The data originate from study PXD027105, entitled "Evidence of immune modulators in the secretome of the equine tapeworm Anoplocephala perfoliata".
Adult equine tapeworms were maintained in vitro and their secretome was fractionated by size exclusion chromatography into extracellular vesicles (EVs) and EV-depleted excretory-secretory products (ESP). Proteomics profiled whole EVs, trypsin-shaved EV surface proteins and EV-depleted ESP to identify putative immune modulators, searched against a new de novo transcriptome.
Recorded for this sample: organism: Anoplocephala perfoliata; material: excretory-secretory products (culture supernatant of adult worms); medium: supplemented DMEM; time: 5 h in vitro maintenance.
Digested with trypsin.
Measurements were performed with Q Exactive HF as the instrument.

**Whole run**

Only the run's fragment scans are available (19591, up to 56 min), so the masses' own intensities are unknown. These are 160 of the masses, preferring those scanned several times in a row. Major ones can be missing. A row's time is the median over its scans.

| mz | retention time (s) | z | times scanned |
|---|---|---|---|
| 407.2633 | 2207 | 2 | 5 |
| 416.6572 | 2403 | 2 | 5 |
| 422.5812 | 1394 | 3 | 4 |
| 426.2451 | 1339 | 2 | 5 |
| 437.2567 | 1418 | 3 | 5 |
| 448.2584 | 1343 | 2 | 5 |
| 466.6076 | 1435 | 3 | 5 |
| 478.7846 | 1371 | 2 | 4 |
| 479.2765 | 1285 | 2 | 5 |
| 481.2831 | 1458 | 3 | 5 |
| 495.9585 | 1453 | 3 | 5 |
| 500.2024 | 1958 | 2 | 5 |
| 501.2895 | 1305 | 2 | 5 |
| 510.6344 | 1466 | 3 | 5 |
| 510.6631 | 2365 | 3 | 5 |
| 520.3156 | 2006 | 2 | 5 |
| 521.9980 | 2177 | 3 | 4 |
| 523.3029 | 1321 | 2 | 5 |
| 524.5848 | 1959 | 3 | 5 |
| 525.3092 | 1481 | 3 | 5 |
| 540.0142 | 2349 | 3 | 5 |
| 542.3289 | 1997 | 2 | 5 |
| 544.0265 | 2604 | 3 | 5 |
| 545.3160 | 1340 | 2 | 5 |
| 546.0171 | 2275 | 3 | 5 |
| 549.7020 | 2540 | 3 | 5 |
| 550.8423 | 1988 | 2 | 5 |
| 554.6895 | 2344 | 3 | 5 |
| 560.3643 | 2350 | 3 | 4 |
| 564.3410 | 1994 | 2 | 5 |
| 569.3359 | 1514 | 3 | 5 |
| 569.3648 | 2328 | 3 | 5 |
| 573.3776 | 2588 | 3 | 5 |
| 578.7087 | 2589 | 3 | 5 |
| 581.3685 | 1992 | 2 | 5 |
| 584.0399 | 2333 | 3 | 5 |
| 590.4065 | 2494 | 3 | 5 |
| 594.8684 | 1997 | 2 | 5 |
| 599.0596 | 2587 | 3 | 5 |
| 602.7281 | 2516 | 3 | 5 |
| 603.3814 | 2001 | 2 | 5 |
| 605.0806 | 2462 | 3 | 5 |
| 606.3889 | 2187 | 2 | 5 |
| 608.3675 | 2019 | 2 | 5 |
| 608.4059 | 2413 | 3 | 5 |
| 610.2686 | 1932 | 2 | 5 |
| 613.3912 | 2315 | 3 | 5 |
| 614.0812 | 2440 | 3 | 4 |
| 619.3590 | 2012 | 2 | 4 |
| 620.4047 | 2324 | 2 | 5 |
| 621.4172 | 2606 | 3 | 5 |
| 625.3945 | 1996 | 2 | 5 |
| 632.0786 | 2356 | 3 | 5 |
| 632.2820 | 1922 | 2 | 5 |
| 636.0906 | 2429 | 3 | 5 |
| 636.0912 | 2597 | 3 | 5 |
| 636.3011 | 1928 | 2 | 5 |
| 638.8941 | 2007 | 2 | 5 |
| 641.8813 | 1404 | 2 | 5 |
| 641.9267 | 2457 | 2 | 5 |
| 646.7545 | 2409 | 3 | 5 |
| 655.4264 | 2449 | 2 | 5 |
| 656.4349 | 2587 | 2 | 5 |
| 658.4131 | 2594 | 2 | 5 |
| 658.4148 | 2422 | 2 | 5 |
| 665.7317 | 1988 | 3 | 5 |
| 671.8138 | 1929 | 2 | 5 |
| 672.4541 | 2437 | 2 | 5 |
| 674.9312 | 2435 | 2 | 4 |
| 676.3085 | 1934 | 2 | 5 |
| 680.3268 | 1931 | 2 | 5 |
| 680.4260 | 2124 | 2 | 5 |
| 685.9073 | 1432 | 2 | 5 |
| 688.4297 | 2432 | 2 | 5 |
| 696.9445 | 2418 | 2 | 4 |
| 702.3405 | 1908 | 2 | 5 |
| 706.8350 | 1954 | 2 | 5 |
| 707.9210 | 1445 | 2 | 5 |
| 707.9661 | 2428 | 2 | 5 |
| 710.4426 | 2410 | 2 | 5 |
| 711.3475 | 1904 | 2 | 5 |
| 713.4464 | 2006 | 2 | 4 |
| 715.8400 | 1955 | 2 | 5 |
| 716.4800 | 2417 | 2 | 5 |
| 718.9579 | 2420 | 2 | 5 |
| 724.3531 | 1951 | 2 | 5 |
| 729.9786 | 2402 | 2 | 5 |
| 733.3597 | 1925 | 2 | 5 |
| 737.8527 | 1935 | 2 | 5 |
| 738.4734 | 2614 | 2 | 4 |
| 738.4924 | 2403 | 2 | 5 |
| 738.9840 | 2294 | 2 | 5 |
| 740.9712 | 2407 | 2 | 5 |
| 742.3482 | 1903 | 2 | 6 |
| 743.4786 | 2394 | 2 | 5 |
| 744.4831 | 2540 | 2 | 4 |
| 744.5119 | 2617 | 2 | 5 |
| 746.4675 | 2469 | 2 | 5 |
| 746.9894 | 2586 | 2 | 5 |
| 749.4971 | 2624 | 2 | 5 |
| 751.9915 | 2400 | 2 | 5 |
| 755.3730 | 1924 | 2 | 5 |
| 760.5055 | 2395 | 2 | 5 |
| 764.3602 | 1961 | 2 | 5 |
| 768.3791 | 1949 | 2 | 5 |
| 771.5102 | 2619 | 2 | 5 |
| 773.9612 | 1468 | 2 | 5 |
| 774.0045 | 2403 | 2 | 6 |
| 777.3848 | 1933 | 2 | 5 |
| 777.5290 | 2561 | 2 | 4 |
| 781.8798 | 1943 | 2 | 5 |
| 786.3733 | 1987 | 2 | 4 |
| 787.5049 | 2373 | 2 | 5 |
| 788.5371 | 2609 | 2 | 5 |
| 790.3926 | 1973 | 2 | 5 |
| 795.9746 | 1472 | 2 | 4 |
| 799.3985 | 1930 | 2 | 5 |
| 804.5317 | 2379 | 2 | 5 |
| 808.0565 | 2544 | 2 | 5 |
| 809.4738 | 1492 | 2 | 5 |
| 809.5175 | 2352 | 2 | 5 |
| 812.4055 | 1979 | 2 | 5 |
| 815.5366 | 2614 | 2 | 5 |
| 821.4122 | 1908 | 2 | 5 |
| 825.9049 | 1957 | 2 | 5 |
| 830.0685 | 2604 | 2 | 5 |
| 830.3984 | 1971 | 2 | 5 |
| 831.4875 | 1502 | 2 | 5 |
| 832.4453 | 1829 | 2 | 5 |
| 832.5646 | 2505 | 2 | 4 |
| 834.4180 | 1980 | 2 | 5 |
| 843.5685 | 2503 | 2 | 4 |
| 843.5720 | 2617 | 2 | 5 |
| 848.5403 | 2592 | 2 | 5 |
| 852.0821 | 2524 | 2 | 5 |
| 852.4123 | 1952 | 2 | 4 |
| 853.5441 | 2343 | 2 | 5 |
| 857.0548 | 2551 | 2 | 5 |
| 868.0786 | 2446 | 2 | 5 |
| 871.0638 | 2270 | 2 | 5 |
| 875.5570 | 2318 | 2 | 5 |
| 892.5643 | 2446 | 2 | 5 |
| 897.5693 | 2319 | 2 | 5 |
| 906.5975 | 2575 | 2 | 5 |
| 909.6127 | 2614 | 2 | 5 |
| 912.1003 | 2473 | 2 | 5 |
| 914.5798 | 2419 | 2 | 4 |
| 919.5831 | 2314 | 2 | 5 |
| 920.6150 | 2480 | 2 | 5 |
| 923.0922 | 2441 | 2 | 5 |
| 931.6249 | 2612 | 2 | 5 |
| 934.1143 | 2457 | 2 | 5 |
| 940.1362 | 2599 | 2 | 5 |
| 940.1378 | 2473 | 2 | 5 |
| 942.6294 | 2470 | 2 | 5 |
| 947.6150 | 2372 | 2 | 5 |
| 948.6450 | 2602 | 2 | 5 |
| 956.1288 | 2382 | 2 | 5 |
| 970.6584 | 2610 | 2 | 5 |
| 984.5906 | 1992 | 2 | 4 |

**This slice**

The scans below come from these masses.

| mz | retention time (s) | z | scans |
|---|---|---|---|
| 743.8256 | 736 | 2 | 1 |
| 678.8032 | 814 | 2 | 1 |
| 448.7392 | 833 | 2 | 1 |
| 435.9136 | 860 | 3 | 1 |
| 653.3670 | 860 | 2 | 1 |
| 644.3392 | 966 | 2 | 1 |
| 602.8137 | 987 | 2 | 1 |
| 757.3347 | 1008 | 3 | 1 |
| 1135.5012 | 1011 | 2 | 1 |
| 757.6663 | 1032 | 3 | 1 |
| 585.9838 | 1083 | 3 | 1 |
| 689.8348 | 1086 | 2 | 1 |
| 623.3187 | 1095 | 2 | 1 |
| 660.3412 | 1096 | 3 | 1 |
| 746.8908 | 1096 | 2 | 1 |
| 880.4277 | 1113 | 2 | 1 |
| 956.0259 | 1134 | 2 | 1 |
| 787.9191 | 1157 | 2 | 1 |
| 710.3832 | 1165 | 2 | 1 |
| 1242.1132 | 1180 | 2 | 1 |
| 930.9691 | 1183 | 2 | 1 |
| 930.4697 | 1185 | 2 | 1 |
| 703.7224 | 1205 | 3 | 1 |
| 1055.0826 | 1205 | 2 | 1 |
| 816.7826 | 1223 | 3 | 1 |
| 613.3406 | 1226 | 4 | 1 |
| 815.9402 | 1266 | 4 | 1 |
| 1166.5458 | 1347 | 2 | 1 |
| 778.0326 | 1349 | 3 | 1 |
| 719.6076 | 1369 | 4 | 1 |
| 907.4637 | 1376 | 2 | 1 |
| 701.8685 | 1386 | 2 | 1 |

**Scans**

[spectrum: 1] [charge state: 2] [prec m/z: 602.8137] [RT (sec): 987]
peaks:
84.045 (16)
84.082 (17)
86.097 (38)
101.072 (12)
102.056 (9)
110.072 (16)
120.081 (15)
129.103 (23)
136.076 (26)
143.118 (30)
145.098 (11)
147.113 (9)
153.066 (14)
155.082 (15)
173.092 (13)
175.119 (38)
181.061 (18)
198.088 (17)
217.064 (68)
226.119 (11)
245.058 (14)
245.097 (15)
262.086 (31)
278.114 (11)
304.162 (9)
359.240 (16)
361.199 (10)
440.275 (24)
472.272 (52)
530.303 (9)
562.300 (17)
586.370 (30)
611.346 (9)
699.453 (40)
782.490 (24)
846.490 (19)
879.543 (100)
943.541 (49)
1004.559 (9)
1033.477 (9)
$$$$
First choice: M(+15.99)NPM(+15.99)LNIAIR [high]
Peak labels:
* 879.54 = y8-CH4SO
* 472.27 = y8(2+)
* 943.54 = y8
* 699.45 = y6
* 86.10 = L/I immonium
* 175.12 = y1
* 262.09 = b2
* 586.37 = y5
* 440.28 = y8-CH4SO(2+)
* 782.49 = y7-CH4SO
* 846.49 = y7
* 198.09 = b2-CH4SO
* 359.24 = y3
* 245.06 = b2-NH3

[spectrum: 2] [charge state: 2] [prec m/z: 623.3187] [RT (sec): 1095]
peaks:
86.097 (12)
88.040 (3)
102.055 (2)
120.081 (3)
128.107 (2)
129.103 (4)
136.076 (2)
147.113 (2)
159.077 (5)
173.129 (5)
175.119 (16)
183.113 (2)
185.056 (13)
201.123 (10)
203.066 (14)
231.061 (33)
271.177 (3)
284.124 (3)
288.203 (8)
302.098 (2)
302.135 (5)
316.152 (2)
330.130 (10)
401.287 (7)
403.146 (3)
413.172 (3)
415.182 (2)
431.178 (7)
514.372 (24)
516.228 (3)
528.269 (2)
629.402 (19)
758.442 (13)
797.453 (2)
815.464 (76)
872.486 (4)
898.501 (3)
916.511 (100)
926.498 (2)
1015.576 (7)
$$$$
First choice: DDVTGEDLIIR [very high]
Peak labels:
* 916.51 = y8
* 815.46 = y7
* 231.06 = b2
* 514.37 = y4
* 629.40 = y5
* 175.12 = y1
* 203.07 = a2
* 758.44 = y6
* 86.10 = L/I immonium
* 330.13 = b3
* 201.12 = VT internal
* 288.20 = y2
* 401.29 = y3
* 1015.58 = y9
* 431.18 = b4
* 302.14 = a3
* 173.13 = VT-CO internal
* 159.08 = TG internal
* 898.50 = y8-H2O
* 271.18 = y2-NH3
* 88.04 = a1
* 403.15 = TGED internal
* 415.18 = GEDL internal
* 316.15 = DVT internal
* 302.10 = GED internal
* 797.45 = y7-H2O
* 183.11 = VT-H2O internal
* 102.06 = E immonium

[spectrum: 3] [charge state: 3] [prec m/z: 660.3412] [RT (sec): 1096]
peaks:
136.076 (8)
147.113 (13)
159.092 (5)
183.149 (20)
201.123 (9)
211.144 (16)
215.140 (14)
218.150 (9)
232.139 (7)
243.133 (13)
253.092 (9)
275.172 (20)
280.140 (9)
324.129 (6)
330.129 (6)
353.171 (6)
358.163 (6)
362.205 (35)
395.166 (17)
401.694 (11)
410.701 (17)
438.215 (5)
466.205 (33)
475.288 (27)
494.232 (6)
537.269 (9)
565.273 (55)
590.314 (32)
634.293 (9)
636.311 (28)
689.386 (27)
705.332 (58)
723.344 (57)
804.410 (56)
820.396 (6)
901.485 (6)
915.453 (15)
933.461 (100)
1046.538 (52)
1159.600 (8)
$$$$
First choice: AAHDAVASPLLEDVDLSGAK [very high]
Peak labels:
* 705.33 = b8-H2O
* 723.34 = b8
* 804.41 = y8
* 565.27 = b6
* 1046.54 = y10
* 362.21 = y4
* 466.21 = b5
* 590.31 = y6
* 636.31 = b7
* 475.29 = y5
* 689.39 = y7
* 183.15 = PL-CO internal
* 275.17 = y3
* 395.17 = b4
* 410.70 = b9(2+)
* 211.14 = PL internal
* 215.14 = LE-CO internal
* 147.11 = y1
* 243.13 = LE internal
* 401.69 = b9-H2O(2+)
* 218.15 = y2
* 201.12 = y2-NH3
* 253.09 = HD internal
* 280.14 = b3
* 330.13 = DVD internal
* 324.13 = AHD internal
* 820.40 = b9
* 358.16 = LED internal
* 353.17 = b8-H2O(2+)

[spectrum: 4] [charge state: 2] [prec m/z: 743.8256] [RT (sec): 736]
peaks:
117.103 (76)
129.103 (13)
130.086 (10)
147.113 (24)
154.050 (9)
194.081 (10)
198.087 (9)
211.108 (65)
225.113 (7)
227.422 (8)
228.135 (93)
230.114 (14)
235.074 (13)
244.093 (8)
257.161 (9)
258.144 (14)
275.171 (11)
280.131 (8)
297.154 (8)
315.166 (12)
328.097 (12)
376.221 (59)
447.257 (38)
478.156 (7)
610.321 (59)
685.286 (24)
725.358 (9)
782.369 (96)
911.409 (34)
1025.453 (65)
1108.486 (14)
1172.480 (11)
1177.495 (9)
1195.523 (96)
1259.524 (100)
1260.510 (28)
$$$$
First choice: VQSM(+15.99)NEGDYATQK [very high]
Peak labels:
* 1259.52 = y11
* 1195.52 = y11-CH4SO
* 782.37 = y7
* 228.14 = b2
* 1025.45 = y9
* 211.11 = b2-NH3
* 376.22 = y3
* 610.32 = y5
* 447.26 = y4
* 911.41 = y8
* 685.29 = y12-H2O(2+)
* 147.11 = y1
* 230.11 = TQ internal
* 258.14 = y2-NH3
* 1108.49 = y10-CH4SO
* 129.10 = y1-H2O
* 235.07 = SM(+15.99) internal
* 315.17 = b3
* 275.17 = y2
* 1172.48 = y10
* 130.09 = y1-NH3
* 257.16 = y2-H2O
* 297.15 = b3-H2O
* 244.09 = NE internal

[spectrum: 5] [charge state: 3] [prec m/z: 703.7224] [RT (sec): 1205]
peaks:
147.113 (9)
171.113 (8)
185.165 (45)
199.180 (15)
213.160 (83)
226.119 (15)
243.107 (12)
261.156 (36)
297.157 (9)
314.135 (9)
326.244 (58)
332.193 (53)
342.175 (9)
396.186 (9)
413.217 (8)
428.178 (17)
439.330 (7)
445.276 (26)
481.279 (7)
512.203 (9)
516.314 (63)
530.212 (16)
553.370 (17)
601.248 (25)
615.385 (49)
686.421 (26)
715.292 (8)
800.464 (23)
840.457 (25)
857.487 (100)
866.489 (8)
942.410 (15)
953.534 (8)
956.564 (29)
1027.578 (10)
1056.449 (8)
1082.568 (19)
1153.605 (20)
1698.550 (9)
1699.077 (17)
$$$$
First choice: VLLINPTDSEAVGNAVAIANK [very high]
Peak labels:
* 857.49 = y9
* 213.16 = b2
* 516.31 = y5
* 326.24 = b3
* 332.19 = y3
* 615.39 = y6
* 185.17 = a2
* 261.16 = y2
* 956.56 = y10
* 445.28 = y4
* 686.42 = y7
* 840.46 = y9-NH3
* 601.25 = PTDSEA internal
* 800.46 = y8
* 1153.61 = b11
* 1082.57 = b10
* 553.37 = b5
* 428.18 = NPTD internal
* 530.21 = PTDSE internal
* 243.11 = GNA internal
* 1027.58 = y11
* 314.14 = PTD internal
* 147.11 = y1
* 342.18 = AVGN internal
* 866.49 = b8
* 953.53 = b9
* 171.11 = AV internal
* 439.33 = b4

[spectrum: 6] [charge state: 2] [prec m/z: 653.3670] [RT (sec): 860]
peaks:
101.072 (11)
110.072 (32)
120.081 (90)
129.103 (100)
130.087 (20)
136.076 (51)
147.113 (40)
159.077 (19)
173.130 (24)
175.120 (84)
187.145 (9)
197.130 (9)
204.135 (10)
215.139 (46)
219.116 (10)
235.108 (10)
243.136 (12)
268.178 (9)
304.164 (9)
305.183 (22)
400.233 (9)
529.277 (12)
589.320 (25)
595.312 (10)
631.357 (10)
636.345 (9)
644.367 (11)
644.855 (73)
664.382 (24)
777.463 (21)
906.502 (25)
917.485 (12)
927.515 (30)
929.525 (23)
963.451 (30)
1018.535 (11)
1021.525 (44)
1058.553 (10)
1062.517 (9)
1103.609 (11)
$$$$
First choice: KRDEIGFATIR [very high]
Peak labels:
* 120.08 = F immonium
* 175.12 = y1
* 644.86 = precursor-NH3(2+)
* 215.14 = TI internal
* 1021.53 = y9
* 906.50 = y8
* 589.32 = y10(2+)
* 664.38 = y6
* 777.46 = y7
* 917.49 = b8
* 243.14 = EI internal
* 529.28 = b4
* 644.37 = precursor-H2O(2+)
* 1018.54 = b9
* 268.18 = b2-NH3
* 197.13 = TI-H2O internal
* 187.15 = TI-CO internal
* 400.23 = b3

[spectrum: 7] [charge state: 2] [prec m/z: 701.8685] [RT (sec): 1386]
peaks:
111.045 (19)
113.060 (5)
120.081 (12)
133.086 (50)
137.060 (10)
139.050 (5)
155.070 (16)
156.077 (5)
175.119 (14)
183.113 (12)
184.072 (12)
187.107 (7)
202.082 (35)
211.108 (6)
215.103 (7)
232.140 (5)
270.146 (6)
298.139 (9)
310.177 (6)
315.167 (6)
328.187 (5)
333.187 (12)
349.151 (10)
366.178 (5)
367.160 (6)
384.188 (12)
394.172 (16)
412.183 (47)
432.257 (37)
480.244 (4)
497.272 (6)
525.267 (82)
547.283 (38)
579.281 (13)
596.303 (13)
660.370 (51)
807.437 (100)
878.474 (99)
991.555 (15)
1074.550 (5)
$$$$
First choice: (-17.03)-QVSNLAFLDVTGR [very high]
Peak labels:
* 807.44 = y7
* 878.47 = y8
* 525.27 = b5
* 660.37 = y6
* 412.18 = b4
* 547.28 = y5
* 432.26 = y4
* 202.08 = SN internal
* 394.17 = b4-H2O
* 991.56 = y9
* 175.12 = y1
* 596.30 = b6
* 579.28 = b6-NH3
* 120.08 = F immonium
* 183.11 = a2
* 184.07 = SN-H2O internal
* 384.19 = a4
* 333.19 = y3
* 298.14 = b3
* 215.10 = DV internal
* 187.11 = VS internal
* 270.15 = a3
* 211.11 = b2
* 497.27 = a5
* 315.17 = SNL internal
* 232.14 = y2
* 328.19 = LDV internal

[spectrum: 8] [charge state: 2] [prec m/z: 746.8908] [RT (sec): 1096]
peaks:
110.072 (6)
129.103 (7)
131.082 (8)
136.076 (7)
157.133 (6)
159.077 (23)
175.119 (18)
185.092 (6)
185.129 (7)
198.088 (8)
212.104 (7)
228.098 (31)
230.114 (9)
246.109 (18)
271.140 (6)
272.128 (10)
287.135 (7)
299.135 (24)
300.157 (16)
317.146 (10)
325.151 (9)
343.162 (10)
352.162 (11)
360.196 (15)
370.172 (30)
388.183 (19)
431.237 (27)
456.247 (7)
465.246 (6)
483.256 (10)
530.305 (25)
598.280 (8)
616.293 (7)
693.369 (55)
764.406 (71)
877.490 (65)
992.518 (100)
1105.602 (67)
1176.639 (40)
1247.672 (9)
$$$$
First choice: TGSAALDLAYVAANR [very high]
Peak labels:
* 992.52 = y9
* 764.41 = y7
* 1105.60 = y10
* 877.49 = y8
* 693.37 = y6
* 1176.64 = y11
* 228.10 = b3-H2O
* 370.17 = b5-H2O
* 431.24 = y4
* 530.31 = y5
* 299.14 = b4-H2O
* 159.08 = b2
* 388.18 = b5
* 175.12 = y1
* 246.11 = b3
* 300.16 = ALD internal
* 360.20 = y3
* 483.26 = b6-H2O
* 317.15 = b4
* 230.11 = SAA internal
* 1247.67 = y12
* 131.08 = a2
* 598.28 = b7-H2O
* 287.14 = GSAA internal
* 136.08 = Y immonium
* 616.29 = b7
* 185.13 = AL internal
* 212.10 = SAA-H2O internal
* 157.13 = AL-CO internal

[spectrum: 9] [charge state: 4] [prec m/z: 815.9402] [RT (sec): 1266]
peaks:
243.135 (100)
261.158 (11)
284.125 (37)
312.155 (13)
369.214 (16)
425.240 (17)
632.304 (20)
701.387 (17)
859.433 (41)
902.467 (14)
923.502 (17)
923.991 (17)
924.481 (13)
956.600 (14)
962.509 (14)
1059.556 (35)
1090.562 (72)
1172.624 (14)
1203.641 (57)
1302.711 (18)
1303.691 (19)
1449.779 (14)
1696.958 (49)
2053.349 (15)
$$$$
First choice: LELSLGGIKDM(+15.99)AGLPDAIFVIGADHEHIAIK picked at isotope +1 [low]
Peak labels:
* 243.14 = b2
* 1090.56 = y10
* 1203.64 = y11
* 284.13 = PDA internal
* 1302.71 = y12
* 923.50 = y17(2+)
* 425.24 = b4-H2O
* 962.51 = y8
* 1449.78 = y13
* 261.16 = IF internal

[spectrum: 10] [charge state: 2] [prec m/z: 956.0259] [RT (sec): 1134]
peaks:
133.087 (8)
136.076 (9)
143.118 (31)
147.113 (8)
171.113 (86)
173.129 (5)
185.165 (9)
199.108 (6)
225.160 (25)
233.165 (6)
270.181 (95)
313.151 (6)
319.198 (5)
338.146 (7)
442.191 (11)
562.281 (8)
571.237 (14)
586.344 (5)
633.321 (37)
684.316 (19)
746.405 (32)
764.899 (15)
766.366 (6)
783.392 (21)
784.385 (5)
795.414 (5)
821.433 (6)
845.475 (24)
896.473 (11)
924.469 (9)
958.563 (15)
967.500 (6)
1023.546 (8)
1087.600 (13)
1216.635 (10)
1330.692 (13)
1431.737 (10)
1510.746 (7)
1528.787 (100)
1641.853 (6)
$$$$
First choice: AVVIPTNEELVIAQDTAK [very high]
Peak labels:
* 1528.79 = y14
* 270.18 = b3
* 171.11 = b2
* 633.32 = y6
* 746.41 = y7
* 143.12 = a2
* 845.48 = y8
* 684.32 = PTNEEL internal
* 958.56 = y9
* 764.90 = y14(2+)
* 571.24 = PTNEE internal
* 1087.60 = y10
* 1330.69 = y12
* 442.19 = PTNE internal
* 1216.64 = y11
* 1431.74 = y13
* 562.28 = y5
* 147.11 = y1
* 821.43 = y15(2+)
* 199.11 = PT internal
* 313.15 = PTN internal
* 319.20 = y3

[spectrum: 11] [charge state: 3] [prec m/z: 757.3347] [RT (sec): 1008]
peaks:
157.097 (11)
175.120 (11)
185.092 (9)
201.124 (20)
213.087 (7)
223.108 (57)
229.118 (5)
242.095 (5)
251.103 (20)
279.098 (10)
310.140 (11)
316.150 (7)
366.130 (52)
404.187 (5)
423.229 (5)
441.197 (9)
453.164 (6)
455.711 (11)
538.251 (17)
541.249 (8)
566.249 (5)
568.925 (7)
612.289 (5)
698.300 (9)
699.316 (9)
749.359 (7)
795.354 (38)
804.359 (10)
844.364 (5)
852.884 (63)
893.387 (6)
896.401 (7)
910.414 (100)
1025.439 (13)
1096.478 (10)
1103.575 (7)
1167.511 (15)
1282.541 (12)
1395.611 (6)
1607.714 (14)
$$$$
First choice: SYDISPPDLDAADPNSAHNDR [very high]
Peak labels:
* 910.41 = y8
* 852.88 = y16(2+)
* 223.11 = a2
* 366.13 = b3
* 795.35 = y7-H2O
* 251.10 = b2
* 201.12 = IS internal
* 538.25 = a5
* 1167.51 = y11
* 1607.71 = y15
* 1025.44 = y9
* 1282.54 = y12
* 455.71 = y8(2+)
* 310.14 = PPD internal
* 157.10 = SP-CO internal
* 175.12 = y1
* 279.10 = YD internal
* 804.36 = y15(2+)
* 1096.48 = y10
* 699.32 = y6
* 441.20 = PDLD internal
* 185.09 = SP internal
* 541.25 = y4
* 213.09 = PD internal
* 896.40 = y17(2+)
* 316.15 = DIS internal
* 893.39 = y8-NH3
* 1395.61 = y13
* 844.36 = y16-NH3(2+)
* 229.12 = DI internal
* 612.29 = y5
* 566.25 = b5
* 404.19 = y3

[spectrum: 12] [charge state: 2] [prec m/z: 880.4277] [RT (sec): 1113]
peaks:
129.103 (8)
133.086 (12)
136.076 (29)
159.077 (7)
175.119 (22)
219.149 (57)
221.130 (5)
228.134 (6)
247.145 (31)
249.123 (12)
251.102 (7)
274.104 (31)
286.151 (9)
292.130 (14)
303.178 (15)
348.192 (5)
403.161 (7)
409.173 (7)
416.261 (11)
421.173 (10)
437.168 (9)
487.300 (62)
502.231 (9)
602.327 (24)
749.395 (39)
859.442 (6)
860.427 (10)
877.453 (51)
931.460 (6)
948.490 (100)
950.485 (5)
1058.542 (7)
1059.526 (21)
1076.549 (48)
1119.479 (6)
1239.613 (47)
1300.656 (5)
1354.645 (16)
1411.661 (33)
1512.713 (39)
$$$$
First choice: VFTGN(+0.98)YQAQFDALQR picked at isotope +1 [high]
Peak labels:
* 948.49 = y8
* 487.30 = y4
* 219.15 = a2
* 877.45 = y7
* 1076.55 = y9
* 1239.61 = y10
* 749.40 = y6
* 1512.71 = y13
* 1411.66 = y12
* 274.10 = TGN(+0.98) internal
* 247.15 = b2
* 136.08 = Y immonium
* 602.33 = y5
* 175.12 = y1
* 1059.53 = y9-NH3
* 1354.65 = y11
* 303.18 = y2
* 292.13 = YQ internal
* 249.12 = FT internal
* 416.26 = y3
* 860.43 = y7-NH3
* 421.17 = FTGN(+0.98) internal
* 437.17 = TGN(+0.98)Y internal
* 286.15 = y2-NH3
* 502.23 = b5-H2O
* 1058.54 = y9-H2O
* 159.08 = TG internal
* 859.44 = y7-H2O
* 931.46 = y8-NH3
* 221.13 = FT-CO internal
* 348.19 = b3

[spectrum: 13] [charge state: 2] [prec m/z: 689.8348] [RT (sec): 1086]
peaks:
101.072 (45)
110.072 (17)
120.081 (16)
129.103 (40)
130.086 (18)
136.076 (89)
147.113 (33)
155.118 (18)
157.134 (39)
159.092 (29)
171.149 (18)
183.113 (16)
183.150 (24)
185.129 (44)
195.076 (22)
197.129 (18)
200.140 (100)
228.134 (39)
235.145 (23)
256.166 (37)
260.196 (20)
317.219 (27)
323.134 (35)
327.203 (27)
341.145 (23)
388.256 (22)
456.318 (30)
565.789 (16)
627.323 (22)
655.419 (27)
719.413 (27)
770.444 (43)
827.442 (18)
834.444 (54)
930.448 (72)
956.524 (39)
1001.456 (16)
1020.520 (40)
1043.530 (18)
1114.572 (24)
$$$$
First choice: ETQWDAM(+15.99)LAGLK [very high]
Peak labels:
* 834.44 = y8
* 101.07 = Q immonium
* 770.44 = y8-CH4SO
* 129.10 = y1-H2O
* 1020.52 = y9
* 956.52 = y9-CH4SO
* 147.11 = y1
* 159.09 = W immonium
* 655.42 = y7-CH4SO
* 317.22 = y3
* 719.41 = y7
* 341.15 = b3-H2O
* 388.26 = y4
* 260.20 = y2
* 130.09 = y1-NH3
* 565.79 = y10-H2O(2+)

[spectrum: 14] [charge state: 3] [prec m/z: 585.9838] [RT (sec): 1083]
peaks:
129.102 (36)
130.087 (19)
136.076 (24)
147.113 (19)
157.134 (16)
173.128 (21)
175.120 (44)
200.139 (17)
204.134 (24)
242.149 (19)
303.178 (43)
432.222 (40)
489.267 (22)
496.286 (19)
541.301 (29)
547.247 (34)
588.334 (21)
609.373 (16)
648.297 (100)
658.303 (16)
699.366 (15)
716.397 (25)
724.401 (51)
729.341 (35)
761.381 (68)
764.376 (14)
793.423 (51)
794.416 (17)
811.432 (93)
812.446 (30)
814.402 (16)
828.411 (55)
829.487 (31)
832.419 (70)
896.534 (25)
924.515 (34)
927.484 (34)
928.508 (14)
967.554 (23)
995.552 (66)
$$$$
First choice: RPELLDSLALTDEQR [high]
Peak labels:
* 648.30 = y5
* 811.43 = b7
* 832.42 = y7
* 761.38 = y6
* 995.55 = b9
* 724.40 = b6
* 793.42 = b7-H2O
* 175.12 = y1
* 303.18 = y2
* 432.22 = y3
* 927.48 = y8-H2O
* 547.25 = y4
* 924.52 = b8
* 967.55 = a9
* 496.29 = b4
* 609.37 = b5
* 814.40 = y7-H2O

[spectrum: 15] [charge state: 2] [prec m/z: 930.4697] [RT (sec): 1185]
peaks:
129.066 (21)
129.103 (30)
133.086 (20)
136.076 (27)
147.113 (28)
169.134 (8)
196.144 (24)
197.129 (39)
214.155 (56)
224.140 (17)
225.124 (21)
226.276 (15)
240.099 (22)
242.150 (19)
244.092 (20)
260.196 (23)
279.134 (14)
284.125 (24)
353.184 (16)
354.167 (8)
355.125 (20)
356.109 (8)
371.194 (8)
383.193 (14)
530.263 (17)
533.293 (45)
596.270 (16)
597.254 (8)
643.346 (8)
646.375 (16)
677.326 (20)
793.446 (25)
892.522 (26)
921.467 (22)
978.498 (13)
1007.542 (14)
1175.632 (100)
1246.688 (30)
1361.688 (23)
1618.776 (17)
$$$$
First choice: QIEQDAPADVFISADLK [very high]
Peak labels:
* 1175.63 = y11
* 214.16 = a2
* 533.29 = y5
* 129.10 = y1-H2O
* 1246.69 = y12
* 147.11 = y1
* 892.52 = y8
* 793.45 = y7
* 284.13 = DAP internal
* 1361.69 = y13
* 260.20 = y2
* 921.47 = precursor-H2O(2+)
* 225.12 = b2-NH3
* 244.09 = QD internal
* 242.15 = b2
* 530.26 = PADVF internal
* 1618.78 = y15
* 224.14 = b2-H2O
* 646.38 = y6
* 596.27 = b5-H2O
* 353.18 = b3-H2O
* 383.19 = PADV internal
* 1007.54 = y9
* 371.19 = b3
* 643.35 = PADVFI internal
* 597.25 = b5-NH3
* 354.17 = b3-NH3

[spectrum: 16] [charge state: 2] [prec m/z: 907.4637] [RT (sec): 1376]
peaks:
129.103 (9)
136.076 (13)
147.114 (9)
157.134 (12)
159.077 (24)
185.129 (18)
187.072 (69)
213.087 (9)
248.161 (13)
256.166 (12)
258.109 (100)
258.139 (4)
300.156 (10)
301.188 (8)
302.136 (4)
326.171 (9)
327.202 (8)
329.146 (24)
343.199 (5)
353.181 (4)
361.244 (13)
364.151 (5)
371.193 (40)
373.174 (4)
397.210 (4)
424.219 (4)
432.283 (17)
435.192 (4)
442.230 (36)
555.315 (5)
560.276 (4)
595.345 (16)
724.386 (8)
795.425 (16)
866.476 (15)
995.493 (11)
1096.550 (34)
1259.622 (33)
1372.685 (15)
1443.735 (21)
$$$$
First choice: DAAIALYTEAAEYALTK [very high]
Peak labels:
* 258.11 = b3
* 187.07 = b2
* 371.19 = b4
* 442.23 = b5
* 1096.55 = y10
* 1259.62 = y11
* 159.08 = a2
* 1443.74 = y13
* 185.13 = AI internal
* 432.28 = y4
* 595.35 = y5
* 795.43 = y7
* 361.24 = y3
* 136.08 = Y immonium
* 248.16 = y2
* 256.17 = AAI internal
* 157.13 = AI-CO internal
* 129.10 = y1-H2O
* 147.11 = y1
* 724.39 = y6
* 327.20 = AAIA internal
* 555.32 = b6
* 343.20 = a4
* 364.15 = AEY internal
* 353.18 = b4-H2O
* 424.22 = b5-H2O
* 302.14 = TEA internal
* 373.17 = TEAA internal

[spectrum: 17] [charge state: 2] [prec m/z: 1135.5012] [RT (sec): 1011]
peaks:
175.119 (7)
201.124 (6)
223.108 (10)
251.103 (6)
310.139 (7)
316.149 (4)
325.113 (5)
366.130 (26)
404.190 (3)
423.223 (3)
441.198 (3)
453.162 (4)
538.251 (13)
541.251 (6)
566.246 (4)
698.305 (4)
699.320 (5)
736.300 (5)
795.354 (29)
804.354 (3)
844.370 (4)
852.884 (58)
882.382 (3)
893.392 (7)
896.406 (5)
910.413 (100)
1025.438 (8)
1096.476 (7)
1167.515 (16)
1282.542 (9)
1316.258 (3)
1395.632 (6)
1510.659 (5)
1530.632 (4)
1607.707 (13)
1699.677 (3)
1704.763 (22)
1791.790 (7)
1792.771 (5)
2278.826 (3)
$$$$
The same neutral mass as scan 11, in a different charge state and at about the same time. Recurring here: scan 11's y10, y11, y12, y13, y15, y15(2+), y16(2+) and y17(2+).
First choice: SYDISPPDLDAADPNSAHNDR [very high]
Peak labels:
* 910.41 = y8
* 852.88 = y16(2+)
* 795.35 = y7-H2O
* 366.13 = b3
* 1704.76 = y16
* 1167.52 = y11
* 1607.71 = y15
* 538.25 = a5
* 223.11 = a2
* 1282.54 = y12
* 1025.44 = y9
* 175.12 = y1
* 893.39 = y8-NH3
* 1096.48 = y10
* 310.14 = PPD internal
* 1791.79 = y17
* 251.10 = b2
* 1395.63 = y13
* 541.25 = y4
* 201.12 = IS internal
* 1510.66 = y14
* 699.32 = y6
* 896.41 = y17(2+)
* 844.37 = y16-NH3(2+)
* 316.15 = DIS internal
* 566.25 = b5
* 423.22 = PPDL internal
* 441.20 = PDLD internal
* 404.19 = y3
* 804.35 = y15(2+)

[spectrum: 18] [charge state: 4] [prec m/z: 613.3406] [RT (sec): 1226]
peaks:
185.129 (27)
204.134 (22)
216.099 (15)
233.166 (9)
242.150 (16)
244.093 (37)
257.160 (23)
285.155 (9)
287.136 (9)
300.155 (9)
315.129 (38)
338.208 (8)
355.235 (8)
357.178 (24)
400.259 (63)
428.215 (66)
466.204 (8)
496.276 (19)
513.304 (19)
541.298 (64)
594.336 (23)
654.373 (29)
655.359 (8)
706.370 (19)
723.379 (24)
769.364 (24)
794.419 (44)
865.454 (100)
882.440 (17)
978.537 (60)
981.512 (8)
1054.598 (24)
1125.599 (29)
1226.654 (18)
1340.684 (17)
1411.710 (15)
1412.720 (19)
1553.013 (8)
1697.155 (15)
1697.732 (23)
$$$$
First choice: IADQLIVGGGIANTFIAAEGHPVGK picked at isotope +2 [very high]
Peak labels:
* 865.45 = y9
* 428.22 = b4
* 541.30 = b5
* 400.26 = y4
* 978.54 = y10
* 794.42 = y8
* 315.13 = ADQ internal
* 244.09 = DQ internal
* 1125.60 = y11
* 185.13 = b2
* 723.38 = y7
* 357.18 = DQL internal
* 594.34 = y6
* 204.13 = y2
* 513.30 = a5
* 706.37 = y14(2+)
* 1226.65 = y12
* 1340.68 = y13
* 242.15 = QL internal
* 216.10 = NT internal
* 287.14 = ANT internal
* 285.16 = GGGI internal
* 300.16 = b3
* 355.24 = QLI internal

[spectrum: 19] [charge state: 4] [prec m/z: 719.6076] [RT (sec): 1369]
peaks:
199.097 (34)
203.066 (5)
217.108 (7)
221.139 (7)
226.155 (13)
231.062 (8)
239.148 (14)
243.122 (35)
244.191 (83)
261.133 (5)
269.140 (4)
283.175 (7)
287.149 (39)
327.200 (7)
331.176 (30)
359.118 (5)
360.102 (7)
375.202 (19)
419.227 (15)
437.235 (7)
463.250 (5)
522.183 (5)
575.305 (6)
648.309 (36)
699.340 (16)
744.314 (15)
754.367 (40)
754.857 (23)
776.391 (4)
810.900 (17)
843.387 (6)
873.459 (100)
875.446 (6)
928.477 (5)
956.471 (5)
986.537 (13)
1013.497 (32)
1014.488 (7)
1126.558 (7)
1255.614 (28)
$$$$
First choice: DDEIDRVLGLELGADDYLPKPFNDR [very high]
Peak labels:
* 873.46 = y7
* 754.37 = y13(2+)
* 648.31 = y5
* 1013.50 = b9
* 1255.61 = b11
* 810.90 = y14(2+)
* 699.34 = PKPFND internal
* 744.31 = b6
* 226.16 = PK internal
* 986.54 = y8
* 231.06 = b2
* 437.24 = y7(2+)
* 360.10 = b3
* 1126.56 = b10
* 575.31 = y9(2+)
* 843.39 = b7
* 956.47 = b8
* 928.48 = a8
* 203.07 = a2
* 359.12 = GADD internal
* 776.39 = y6

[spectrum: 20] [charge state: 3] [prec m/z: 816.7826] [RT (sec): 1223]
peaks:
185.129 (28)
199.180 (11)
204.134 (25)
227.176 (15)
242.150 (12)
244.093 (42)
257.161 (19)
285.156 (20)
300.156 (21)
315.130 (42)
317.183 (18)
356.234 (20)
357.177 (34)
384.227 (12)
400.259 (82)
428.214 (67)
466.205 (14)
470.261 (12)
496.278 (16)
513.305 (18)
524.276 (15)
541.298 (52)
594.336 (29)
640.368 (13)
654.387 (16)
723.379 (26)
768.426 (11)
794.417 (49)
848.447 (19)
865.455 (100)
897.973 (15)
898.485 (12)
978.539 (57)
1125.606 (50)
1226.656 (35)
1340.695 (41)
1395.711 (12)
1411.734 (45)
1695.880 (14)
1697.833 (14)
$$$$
First choice: IADQLIVGGGIANTFIAAEGHPVGK [very high]
Peak labels:
* 865.46 = y9
* 400.26 = y4
* 428.21 = b4
* 978.54 = y10
* 541.30 = b5
* 1125.61 = y11
* 794.42 = y8
* 1411.73 = y14
* 244.09 = DQ internal
* 315.13 = ADQ internal
* 1340.70 = y13
* 1226.66 = y12
* 357.18 = DQL internal
* 594.34 = y6
* 185.13 = b2
* 723.38 = y7
* 204.13 = y2
* 300.16 = b3
* 285.16 = GGGI internal
* 848.45 = y18(2+)
* 513.31 = a5
* 654.39 = b6
* 897.97 = y19(2+)
* 524.28 = b5-NH3
* 227.18 = LI internal
* 1695.88 = y18
* 242.15 = QL internal
* 470.26 = DQLI internal
* 199.18 = LI-CO internal

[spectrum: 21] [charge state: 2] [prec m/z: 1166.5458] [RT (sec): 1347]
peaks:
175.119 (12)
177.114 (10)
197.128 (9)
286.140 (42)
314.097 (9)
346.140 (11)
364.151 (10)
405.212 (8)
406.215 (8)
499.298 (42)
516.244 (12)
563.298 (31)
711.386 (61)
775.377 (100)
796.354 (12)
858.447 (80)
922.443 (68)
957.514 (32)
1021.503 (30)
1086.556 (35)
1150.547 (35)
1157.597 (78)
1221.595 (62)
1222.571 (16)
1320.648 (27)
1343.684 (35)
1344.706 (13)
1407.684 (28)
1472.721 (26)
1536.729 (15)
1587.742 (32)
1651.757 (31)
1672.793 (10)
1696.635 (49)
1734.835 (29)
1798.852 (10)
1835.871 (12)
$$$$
First choice: LGDFTFDESVAEVFPDM(+15.99)IQR [very high]
Peak labels:
* 775.38 = y6
* 858.45 = y7-CH4SO
* 1157.60 = y10-CH4SO
* 922.44 = y7
* 1221.60 = y10
* 499.30 = y4-CH4SO
* 286.14 = b3
* 1086.56 = y9-CH4SO
* 1150.55 = y9
* 957.51 = y8-CH4SO
* 563.30 = y4
* 1651.76 = y14
* 1021.50 = y8
* 1734.84 = y15-CH4SO
* 1407.68 = y12
* 1320.65 = y11
* 1536.73 = y13
* 175.12 = y1
* 796.35 = b7
* 516.24 = b5-H2O
* 1835.87 = y16-CH4SO
* 346.14 = DFT-H2O internal
* 1798.85 = y15
* 364.15 = DFT internal

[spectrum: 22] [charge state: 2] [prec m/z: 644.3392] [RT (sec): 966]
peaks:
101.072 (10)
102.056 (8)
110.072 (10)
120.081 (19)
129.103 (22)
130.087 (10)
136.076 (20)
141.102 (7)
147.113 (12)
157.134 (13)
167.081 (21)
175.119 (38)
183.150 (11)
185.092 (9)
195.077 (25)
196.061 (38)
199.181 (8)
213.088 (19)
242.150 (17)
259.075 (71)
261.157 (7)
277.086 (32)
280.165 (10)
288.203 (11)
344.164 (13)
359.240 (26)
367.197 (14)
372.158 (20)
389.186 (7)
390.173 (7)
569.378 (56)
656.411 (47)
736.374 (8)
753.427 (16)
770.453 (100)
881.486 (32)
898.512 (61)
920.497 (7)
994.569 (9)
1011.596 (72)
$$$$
First choice: EM(+15.99)LQNSPIALR [very high]
Peak labels:
* 770.45 = y7
* 1011.60 = y9
* 259.08 = b2-H2O
* 898.51 = y8
* 569.38 = y5
* 656.41 = y6
* 175.12 = y1
* 277.09 = b2
* 881.49 = y8-NH3
* 359.24 = y3
* 167.08 = SP-H2O internal
* 372.16 = b3-H2O
* 213.09 = b2-CH4SO
* 242.15 = LQ internal
* 753.43 = y7-NH3
* 288.20 = y2
* 101.07 = Q immonium
* 185.09 = SP internal
* 994.57 = y9-NH3
* 102.06 = a1
* 390.17 = b3
* 389.19 = M(+15.99)LQ internal

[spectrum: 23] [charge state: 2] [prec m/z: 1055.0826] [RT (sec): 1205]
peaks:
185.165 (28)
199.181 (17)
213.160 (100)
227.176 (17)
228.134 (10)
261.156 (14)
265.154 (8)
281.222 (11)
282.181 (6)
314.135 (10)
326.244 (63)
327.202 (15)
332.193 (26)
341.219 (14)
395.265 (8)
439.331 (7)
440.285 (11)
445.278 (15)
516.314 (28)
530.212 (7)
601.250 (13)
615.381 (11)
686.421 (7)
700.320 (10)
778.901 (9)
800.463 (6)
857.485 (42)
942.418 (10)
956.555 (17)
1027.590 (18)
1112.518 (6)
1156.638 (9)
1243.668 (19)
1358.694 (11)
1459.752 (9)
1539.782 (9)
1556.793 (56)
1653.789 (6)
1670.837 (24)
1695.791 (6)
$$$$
The same neutral mass as scan 5, in a different charge state and at about the same time. The peaks in common include scan 5's y4, y5, y6, y7, y8, y9, y10 and y11.
First choice: VLLINPTDSEAVGNAVAIANK [very high]
Peak labels:
* 213.16 = b2
* 326.24 = b3
* 1556.79 = y16
* 857.49 = y9
* 516.31 = y5
* 185.17 = a2
* 332.19 = y3
* 1670.84 = y17
* 1243.67 = y13
* 1027.59 = y11
* 956.56 = y10
* 199.18 = LL-CO internal
* 227.18 = LL internal
* 445.28 = y4
* 341.22 = LIN internal
* 261.16 = y2
* 601.25 = PTDSEA internal
* 1358.69 = y14
* 615.38 = y6
* 314.14 = PTD internal
* 228.13 = IN internal
* 1459.75 = y15
* 778.90 = y16(2+)
* 1156.64 = y12
* 686.42 = y7
* 439.33 = b4
* 530.21 = PTDSE internal
* 800.46 = y8

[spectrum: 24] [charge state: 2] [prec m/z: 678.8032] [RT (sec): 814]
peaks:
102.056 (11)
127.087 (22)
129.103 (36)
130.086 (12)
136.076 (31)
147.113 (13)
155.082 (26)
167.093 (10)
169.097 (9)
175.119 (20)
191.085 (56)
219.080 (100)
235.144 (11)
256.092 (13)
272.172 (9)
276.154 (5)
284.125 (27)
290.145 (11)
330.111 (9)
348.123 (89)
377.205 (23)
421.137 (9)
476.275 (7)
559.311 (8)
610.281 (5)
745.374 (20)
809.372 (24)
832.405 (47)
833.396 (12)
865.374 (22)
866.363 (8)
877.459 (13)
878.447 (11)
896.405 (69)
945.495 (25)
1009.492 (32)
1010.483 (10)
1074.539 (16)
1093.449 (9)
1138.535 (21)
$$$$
First choice: M(+15.99)AEISGEM(+15.99)VTEK [very high]
Peak labels:
* 219.08 = b2
* 348.12 = b3
* 896.41 = y8
* 191.09 = a2
* 832.41 = y8-CH4SO
* 129.10 = y1-H2O
* 1009.49 = y9
* 284.13 = b3-CH4SO
* 155.08 = b2-CH4SO
* 945.50 = y9-CH4SO
* 809.37 = y7
* 377.21 = y3
* 1138.54 = y10
* 745.37 = y7-CH4SO
* 1074.54 = y10-CH4SO
* 147.11 = y1
* 130.09 = y1-NH3
* 102.06 = E immonium
* 421.14 = SGEM(+15.99) internal
* 330.11 = b3-H2O
* 559.31 = y5-CH4SO
* 476.28 = y4
* 276.15 = y2

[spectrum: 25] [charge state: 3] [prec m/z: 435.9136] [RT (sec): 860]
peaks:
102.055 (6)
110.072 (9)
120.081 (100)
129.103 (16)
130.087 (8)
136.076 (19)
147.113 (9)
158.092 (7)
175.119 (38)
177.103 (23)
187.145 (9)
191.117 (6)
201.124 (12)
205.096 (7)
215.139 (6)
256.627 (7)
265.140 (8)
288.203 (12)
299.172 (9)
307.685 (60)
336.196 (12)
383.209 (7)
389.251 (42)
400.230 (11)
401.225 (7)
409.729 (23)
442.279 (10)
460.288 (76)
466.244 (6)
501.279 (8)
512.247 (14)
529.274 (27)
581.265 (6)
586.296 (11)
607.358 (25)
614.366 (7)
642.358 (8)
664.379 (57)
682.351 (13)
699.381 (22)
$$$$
Same neutral mass as scan 6, in a different charge state and at about the same time. The peaks in common include that scan's b3, b4, y1 and y6.
First choice: KRDEIGFATIR [very high]
Peak labels:
* 120.08 = F immonium
* 460.29 = y4
* 664.38 = y6
* 389.25 = y3
* 175.12 = y1
* 529.27 = b4
* 607.36 = y5
* 177.10 = GF-CO internal
* 699.38 = b6
* 512.25 = b4-NH3
* 682.35 = b6-NH3
* 288.20 = y2
* 400.23 = b3
* 442.28 = y4-H2O
* 187.15 = TI-CO internal
* 501.28 = a4
* 642.36 = b5
* 265.14 = b4(2+)
* 205.10 = GF internal
* 614.37 = a5
* 256.63 = b4-NH3(2+)
* 383.21 = b3-NH3
* 158.09 = y1-NH3
* 102.06 = E immonium
* 215.14 = TI internal

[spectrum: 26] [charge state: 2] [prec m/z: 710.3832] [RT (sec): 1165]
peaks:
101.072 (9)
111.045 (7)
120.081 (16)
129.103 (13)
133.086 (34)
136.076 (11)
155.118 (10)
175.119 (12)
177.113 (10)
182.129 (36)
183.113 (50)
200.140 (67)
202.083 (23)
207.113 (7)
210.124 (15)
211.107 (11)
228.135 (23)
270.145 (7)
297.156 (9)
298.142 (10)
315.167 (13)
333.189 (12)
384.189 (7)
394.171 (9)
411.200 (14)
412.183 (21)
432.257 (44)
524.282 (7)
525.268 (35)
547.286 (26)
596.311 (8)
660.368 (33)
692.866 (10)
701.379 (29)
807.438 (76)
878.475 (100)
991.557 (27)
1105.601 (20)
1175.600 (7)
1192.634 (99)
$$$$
Compared with scan 7, the neutral mass is about 17.03 Da heavier. Recurring here: that scan's y1, y3, y4, y5, y6, y7, y8 and y9. Shifted by that mass: scan 7's b2 to 228.14, b3 to 315.17.
First choice: QVSNLAFLDVTGR [very high]
Peak labels:
* 878.48 = y8
* 1192.63 = y11
* 807.44 = y7
* 200.14 = a2
* 432.26 = y4
* 525.27 = b5-NH3
* 660.37 = y6
* 701.38 = precursor-H2O(2+)
* 991.56 = y9
* 547.29 = y5
* 228.14 = b2
* 202.08 = SN internal
* 412.18 = b4-NH3
* 1105.60 = y10
* 120.08 = F immonium
* 210.12 = b2-H2O
* 411.20 = b4-H2O
* 315.17 = b3
* 333.19 = y3
* 175.12 = y1
* 211.11 = b2-NH3
* 298.14 = b3-NH3
* 101.07 = a1
* 297.16 = b3-H2O
* 596.31 = b6-NH3
* 524.28 = b5-H2O
* 1175.60 = y11-NH3

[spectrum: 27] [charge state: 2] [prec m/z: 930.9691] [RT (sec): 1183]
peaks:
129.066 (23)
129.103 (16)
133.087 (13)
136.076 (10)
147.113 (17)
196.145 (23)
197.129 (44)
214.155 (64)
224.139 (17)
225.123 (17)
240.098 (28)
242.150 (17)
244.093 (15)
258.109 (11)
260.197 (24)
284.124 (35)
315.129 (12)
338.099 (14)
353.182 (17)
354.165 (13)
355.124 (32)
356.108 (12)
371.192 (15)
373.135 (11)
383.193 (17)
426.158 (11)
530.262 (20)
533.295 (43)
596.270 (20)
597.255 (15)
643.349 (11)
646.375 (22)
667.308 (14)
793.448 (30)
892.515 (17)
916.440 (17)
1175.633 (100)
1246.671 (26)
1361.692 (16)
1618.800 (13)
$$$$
First choice: QIEQDAPADVFISADLK picked at isotope +1 [very high]
Peak labels:
* 1175.63 = y11
* 214.16 = a2
* 533.30 = y5
* 284.12 = DAP internal
* 355.12 = EQD-H2O internal
* 793.45 = y7
* 240.10 = EQ-H2O internal
* 1246.67 = y12
* 260.20 = y2
* 646.38 = y6
* 596.27 = b5-H2O
* 530.26 = PADVF internal
* 224.14 = b2-H2O
* 225.12 = b2-NH3
* 147.11 = y1
* 242.15 = b2
* 892.52 = y8
* 383.19 = PADV internal
* 353.18 = b3-H2O
* 1361.69 = y13
* 129.10 = y1-H2O
* 244.09 = QD internal
* 371.19 = b3
* 597.26 = b5-NH3
* 667.31 = b6-H2O
* 354.17 = b3-NH3
* 1618.80 = y15
* 315.13 = QDA internal
* 258.11 = EQ internal
* 373.14 = EQD internal
* 643.35 = PADVFI internal

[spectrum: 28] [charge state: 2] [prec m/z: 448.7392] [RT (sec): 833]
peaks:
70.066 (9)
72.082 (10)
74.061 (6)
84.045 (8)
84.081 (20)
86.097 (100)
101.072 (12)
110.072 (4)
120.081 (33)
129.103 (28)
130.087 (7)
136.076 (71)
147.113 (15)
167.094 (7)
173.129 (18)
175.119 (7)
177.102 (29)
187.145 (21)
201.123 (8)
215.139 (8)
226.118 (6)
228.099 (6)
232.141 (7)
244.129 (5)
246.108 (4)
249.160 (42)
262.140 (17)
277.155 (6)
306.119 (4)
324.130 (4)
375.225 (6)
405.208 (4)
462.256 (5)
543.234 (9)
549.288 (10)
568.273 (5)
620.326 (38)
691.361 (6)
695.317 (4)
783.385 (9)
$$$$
First choice: LYASSLDK [very high]
Peak labels:
* 86.10 = L/I immonium
* 136.08 = Y immonium
* 249.16 = a2
* 620.33 = y6
* 129.10 = y1-H2O
* 84.08 = K-NH3 immonium
* 173.13 = SL-CO internal
* 262.14 = y2
* 147.11 = y1
* 549.29 = y5
* 783.39 = y7
* 201.12 = SL internal
* 130.09 = y1-NH3
* 277.16 = b2
* 228.10 = ASS-H2O internal
* 375.23 = y3
* 244.13 = y2-H2O
* 462.26 = y4
* 246.11 = ASS internal

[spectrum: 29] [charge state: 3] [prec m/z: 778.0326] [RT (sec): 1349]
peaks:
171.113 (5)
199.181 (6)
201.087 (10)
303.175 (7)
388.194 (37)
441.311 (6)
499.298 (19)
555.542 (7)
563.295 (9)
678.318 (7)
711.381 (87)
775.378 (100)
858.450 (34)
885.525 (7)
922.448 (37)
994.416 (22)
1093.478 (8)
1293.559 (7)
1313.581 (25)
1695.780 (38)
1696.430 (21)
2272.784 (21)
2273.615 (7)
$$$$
Same neutral mass as scan 21, at another charge and at about the same time. The peaks in common include that scan's y4, y6 and y7.
First choice: LGDFTFDESVAEVFPDM(+15.99)IQR [high]
Peak labels:
* 775.38 = y6
* 711.38 = y6-CH4SO
* 388.19 = y6(2+)
* 922.45 = y7
* 858.45 = y7-CH4SO
* 994.42 = b9-H2O
* 499.30 = y4-CH4SO
* 201.09 = AE internal
* 563.30 = y4
* 1093.48 = b10-H2O
* 1293.56 = b12-H2O
* 678.32 = y5
* 303.18 = y2
* 171.11 = b2

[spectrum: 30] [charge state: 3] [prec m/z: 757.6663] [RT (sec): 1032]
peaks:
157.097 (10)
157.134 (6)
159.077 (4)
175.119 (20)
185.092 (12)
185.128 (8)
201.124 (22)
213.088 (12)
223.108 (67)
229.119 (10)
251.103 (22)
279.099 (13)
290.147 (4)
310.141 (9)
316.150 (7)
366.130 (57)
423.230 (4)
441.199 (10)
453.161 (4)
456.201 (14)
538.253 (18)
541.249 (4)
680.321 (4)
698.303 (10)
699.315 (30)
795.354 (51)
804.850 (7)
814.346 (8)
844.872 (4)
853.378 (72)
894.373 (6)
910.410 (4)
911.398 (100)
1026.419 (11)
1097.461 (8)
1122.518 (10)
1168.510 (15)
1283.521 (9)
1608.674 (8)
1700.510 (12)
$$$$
Compared with scan 17, the neutral mass is about 0.99 Da heavier. Shared peaks include scan 17's b2, b3, y1, y4 and y6. Shifted by that mass: scan 17's y8 to 911.40, y9 to 1026.42, y10 to 1097.46, y11 to 1168.51, y12 to 1283.52.
First choice: SYDISPPDLDAADPN(+0.98)SAHNDR [very high]
Peak labels:
* 911.40 = y8
* 853.38 = y16(2+)
* 223.11 = a2
* 366.13 = b3
* 699.32 = y6
* 251.10 = b2
* 201.12 = IS internal
* 175.12 = y1
* 538.25 = PPDLD internal
* 1168.51 = y11
* 456.20 = y8(2+)
* 279.10 = YD internal
* 213.09 = PD internal
* 185.09 = SP internal
* 1026.42 = y9
* 157.10 = SP-CO internal
* 229.12 = DI internal
* 441.20 = PDLD internal
* 1283.52 = y12
* 310.14 = PPD internal
* 814.35 = y7
* 1097.46 = y10
* 1608.67 = y15
* 804.85 = y15(2+)
* 316.15 = DIS internal
* 894.37 = y8-NH3
* 290.15 = y2
* 541.25 = y4
* 159.08 = SA internal

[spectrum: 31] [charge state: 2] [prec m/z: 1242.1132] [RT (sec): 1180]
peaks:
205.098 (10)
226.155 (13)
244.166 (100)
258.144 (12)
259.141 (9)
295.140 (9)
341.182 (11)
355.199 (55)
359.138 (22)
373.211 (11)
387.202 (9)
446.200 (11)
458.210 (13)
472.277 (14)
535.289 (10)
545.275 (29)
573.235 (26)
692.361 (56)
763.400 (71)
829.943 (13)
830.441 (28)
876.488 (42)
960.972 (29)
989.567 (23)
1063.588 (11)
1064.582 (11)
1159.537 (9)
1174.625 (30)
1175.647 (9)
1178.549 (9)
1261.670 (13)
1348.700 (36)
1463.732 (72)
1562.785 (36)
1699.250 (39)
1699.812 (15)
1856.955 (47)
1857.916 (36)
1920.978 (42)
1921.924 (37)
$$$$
First choice: FGVTGTPN(+0.98)MVDSTGQLIAGYVEPK picked at isotope +1 [low] / FGVTGTPNMVDSTGQ(+0.98)LIAGYVEPK picked at isotope +1 [very low] / FGVTGTPNMVDSTGQLIAGYVEPK picked at isotope +2 [very low]
Peak labels (best match):
* 244.17 = y2
* 763.40 = y7
* 692.36 = y6
* 355.20 = y3-H2O
* 876.49 = y8
* 545.28 = b6-H2O
* 989.57 = y9
* 472.28 = y4
* 226.16 = y2-H2O
* 258.14 = GVT internal
* 373.21 = y3
* 205.10 = b2
* 387.20 = b4-H2O

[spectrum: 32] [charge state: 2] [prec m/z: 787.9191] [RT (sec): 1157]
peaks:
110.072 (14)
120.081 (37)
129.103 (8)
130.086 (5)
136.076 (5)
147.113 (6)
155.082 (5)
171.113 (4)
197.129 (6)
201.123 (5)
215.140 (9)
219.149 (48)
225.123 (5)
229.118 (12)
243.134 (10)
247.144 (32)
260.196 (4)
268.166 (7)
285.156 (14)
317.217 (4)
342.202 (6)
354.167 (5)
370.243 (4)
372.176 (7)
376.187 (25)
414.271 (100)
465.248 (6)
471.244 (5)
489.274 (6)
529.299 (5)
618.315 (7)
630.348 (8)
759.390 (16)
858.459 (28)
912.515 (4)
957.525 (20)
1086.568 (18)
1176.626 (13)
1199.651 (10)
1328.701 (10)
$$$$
First choice: FVELEVVETDPGLK [very high]
Peak labels:
* 414.27 = y4
* 219.15 = a2
* 120.08 = F immonium
* 247.14 = b2
* 858.46 = y8
* 376.19 = b3
* 957.53 = y9
* 1086.57 = y10
* 759.39 = y7
* 229.12 = VE internal
* 1328.70 = y12
* 1199.65 = y11
* 243.13 = EL internal
* 215.14 = EL-CO internal
* 630.35 = y6
* 129.10 = y1-H2O
* 268.17 = PGL internal
* 618.32 = b5
* 372.18 = ELE internal
* 147.11 = y1
* 489.27 = b4
* 342.20 = VEL internal
* 471.24 = VELE internal
* 529.30 = y5
* 155.08 = PG internal
* 225.12 = EL-H2O internal
* 354.17 = ELE-H2O internal
* 201.12 = VE-CO internal
* 130.09 = y1-NH3
* 171.11 = GL internal
* 317.22 = y3
* 260.20 = y2

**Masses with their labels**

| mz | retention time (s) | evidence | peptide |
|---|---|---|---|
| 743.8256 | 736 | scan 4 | VQSM(+15.99)NEGDYATQK |
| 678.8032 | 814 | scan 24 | M(+15.99)AEISGEM(+15.99)VTEK |
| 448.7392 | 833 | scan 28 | LYASSLDK |
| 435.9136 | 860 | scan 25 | KRDEIGFATIR |
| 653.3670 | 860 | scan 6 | KRDEIGFATIR |
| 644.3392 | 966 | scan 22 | EM(+15.99)LQNSPIALR |
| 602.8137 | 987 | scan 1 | M(+15.99)NPM(+15.99)LNIAIR |
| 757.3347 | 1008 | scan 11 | SYDISPPDLDAADPNSAHNDR |
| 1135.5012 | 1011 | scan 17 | SYDISPPDLDAADPNSAHNDR |
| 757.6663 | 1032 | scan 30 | SYDISPPDLDAADPN(+0.98)SAHNDR |
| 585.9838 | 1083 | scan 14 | RPELLDSLALTDEQR |
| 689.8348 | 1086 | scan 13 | ETQWDAM(+15.99)LAGLK |
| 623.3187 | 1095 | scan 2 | DDVTGEDLIIR |
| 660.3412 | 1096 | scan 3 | AAHDAVASPLLEDVDLSGAK |
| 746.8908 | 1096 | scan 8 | TGSAALDLAYVAANR |
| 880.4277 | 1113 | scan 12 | VFTGN(+0.98)YQAQFDALQR picked at isotope +1 |
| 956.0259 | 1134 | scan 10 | AVVIPTNEELVIAQDTAK |
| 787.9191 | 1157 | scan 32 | FVELEVVETDPGLK |
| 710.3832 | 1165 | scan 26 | QVSNLAFLDVTGR |
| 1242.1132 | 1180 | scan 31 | FGVTGTPN(+0.98)MVDSTGQLIAGYVEPK picked at isotope +1 (uncertain) |
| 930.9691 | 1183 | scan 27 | QIEQDAPADVFISADLK picked at isotope +1 |
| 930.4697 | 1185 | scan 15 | QIEQDAPADVFISADLK |
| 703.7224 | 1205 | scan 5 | VLLINPTDSEAVGNAVAIANK |
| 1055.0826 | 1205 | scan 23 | VLLINPTDSEAVGNAVAIANK |
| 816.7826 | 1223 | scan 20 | IADQLIVGGGIANTFIAAEGHPVGK |
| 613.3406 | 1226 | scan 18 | IADQLIVGGGIANTFIAAEGHPVGK picked at isotope +2 |
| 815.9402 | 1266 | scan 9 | LELSLGGIKDM(+15.99)AGLPDAIFVIGADHEHIAIK picked at isotope +1 (uncertain) |
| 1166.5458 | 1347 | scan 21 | LGDFTFDESVAEVFPDM(+15.99)IQR |
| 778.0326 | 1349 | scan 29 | LGDFTFDESVAEVFPDM(+15.99)IQR |
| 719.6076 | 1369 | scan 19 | DDEIDRVLGLELGADDYLPKPFNDR |
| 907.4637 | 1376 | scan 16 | DAAIALYTEAAEYALTK |
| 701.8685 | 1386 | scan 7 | (-17.03)-QVSNLAFLDVTGR |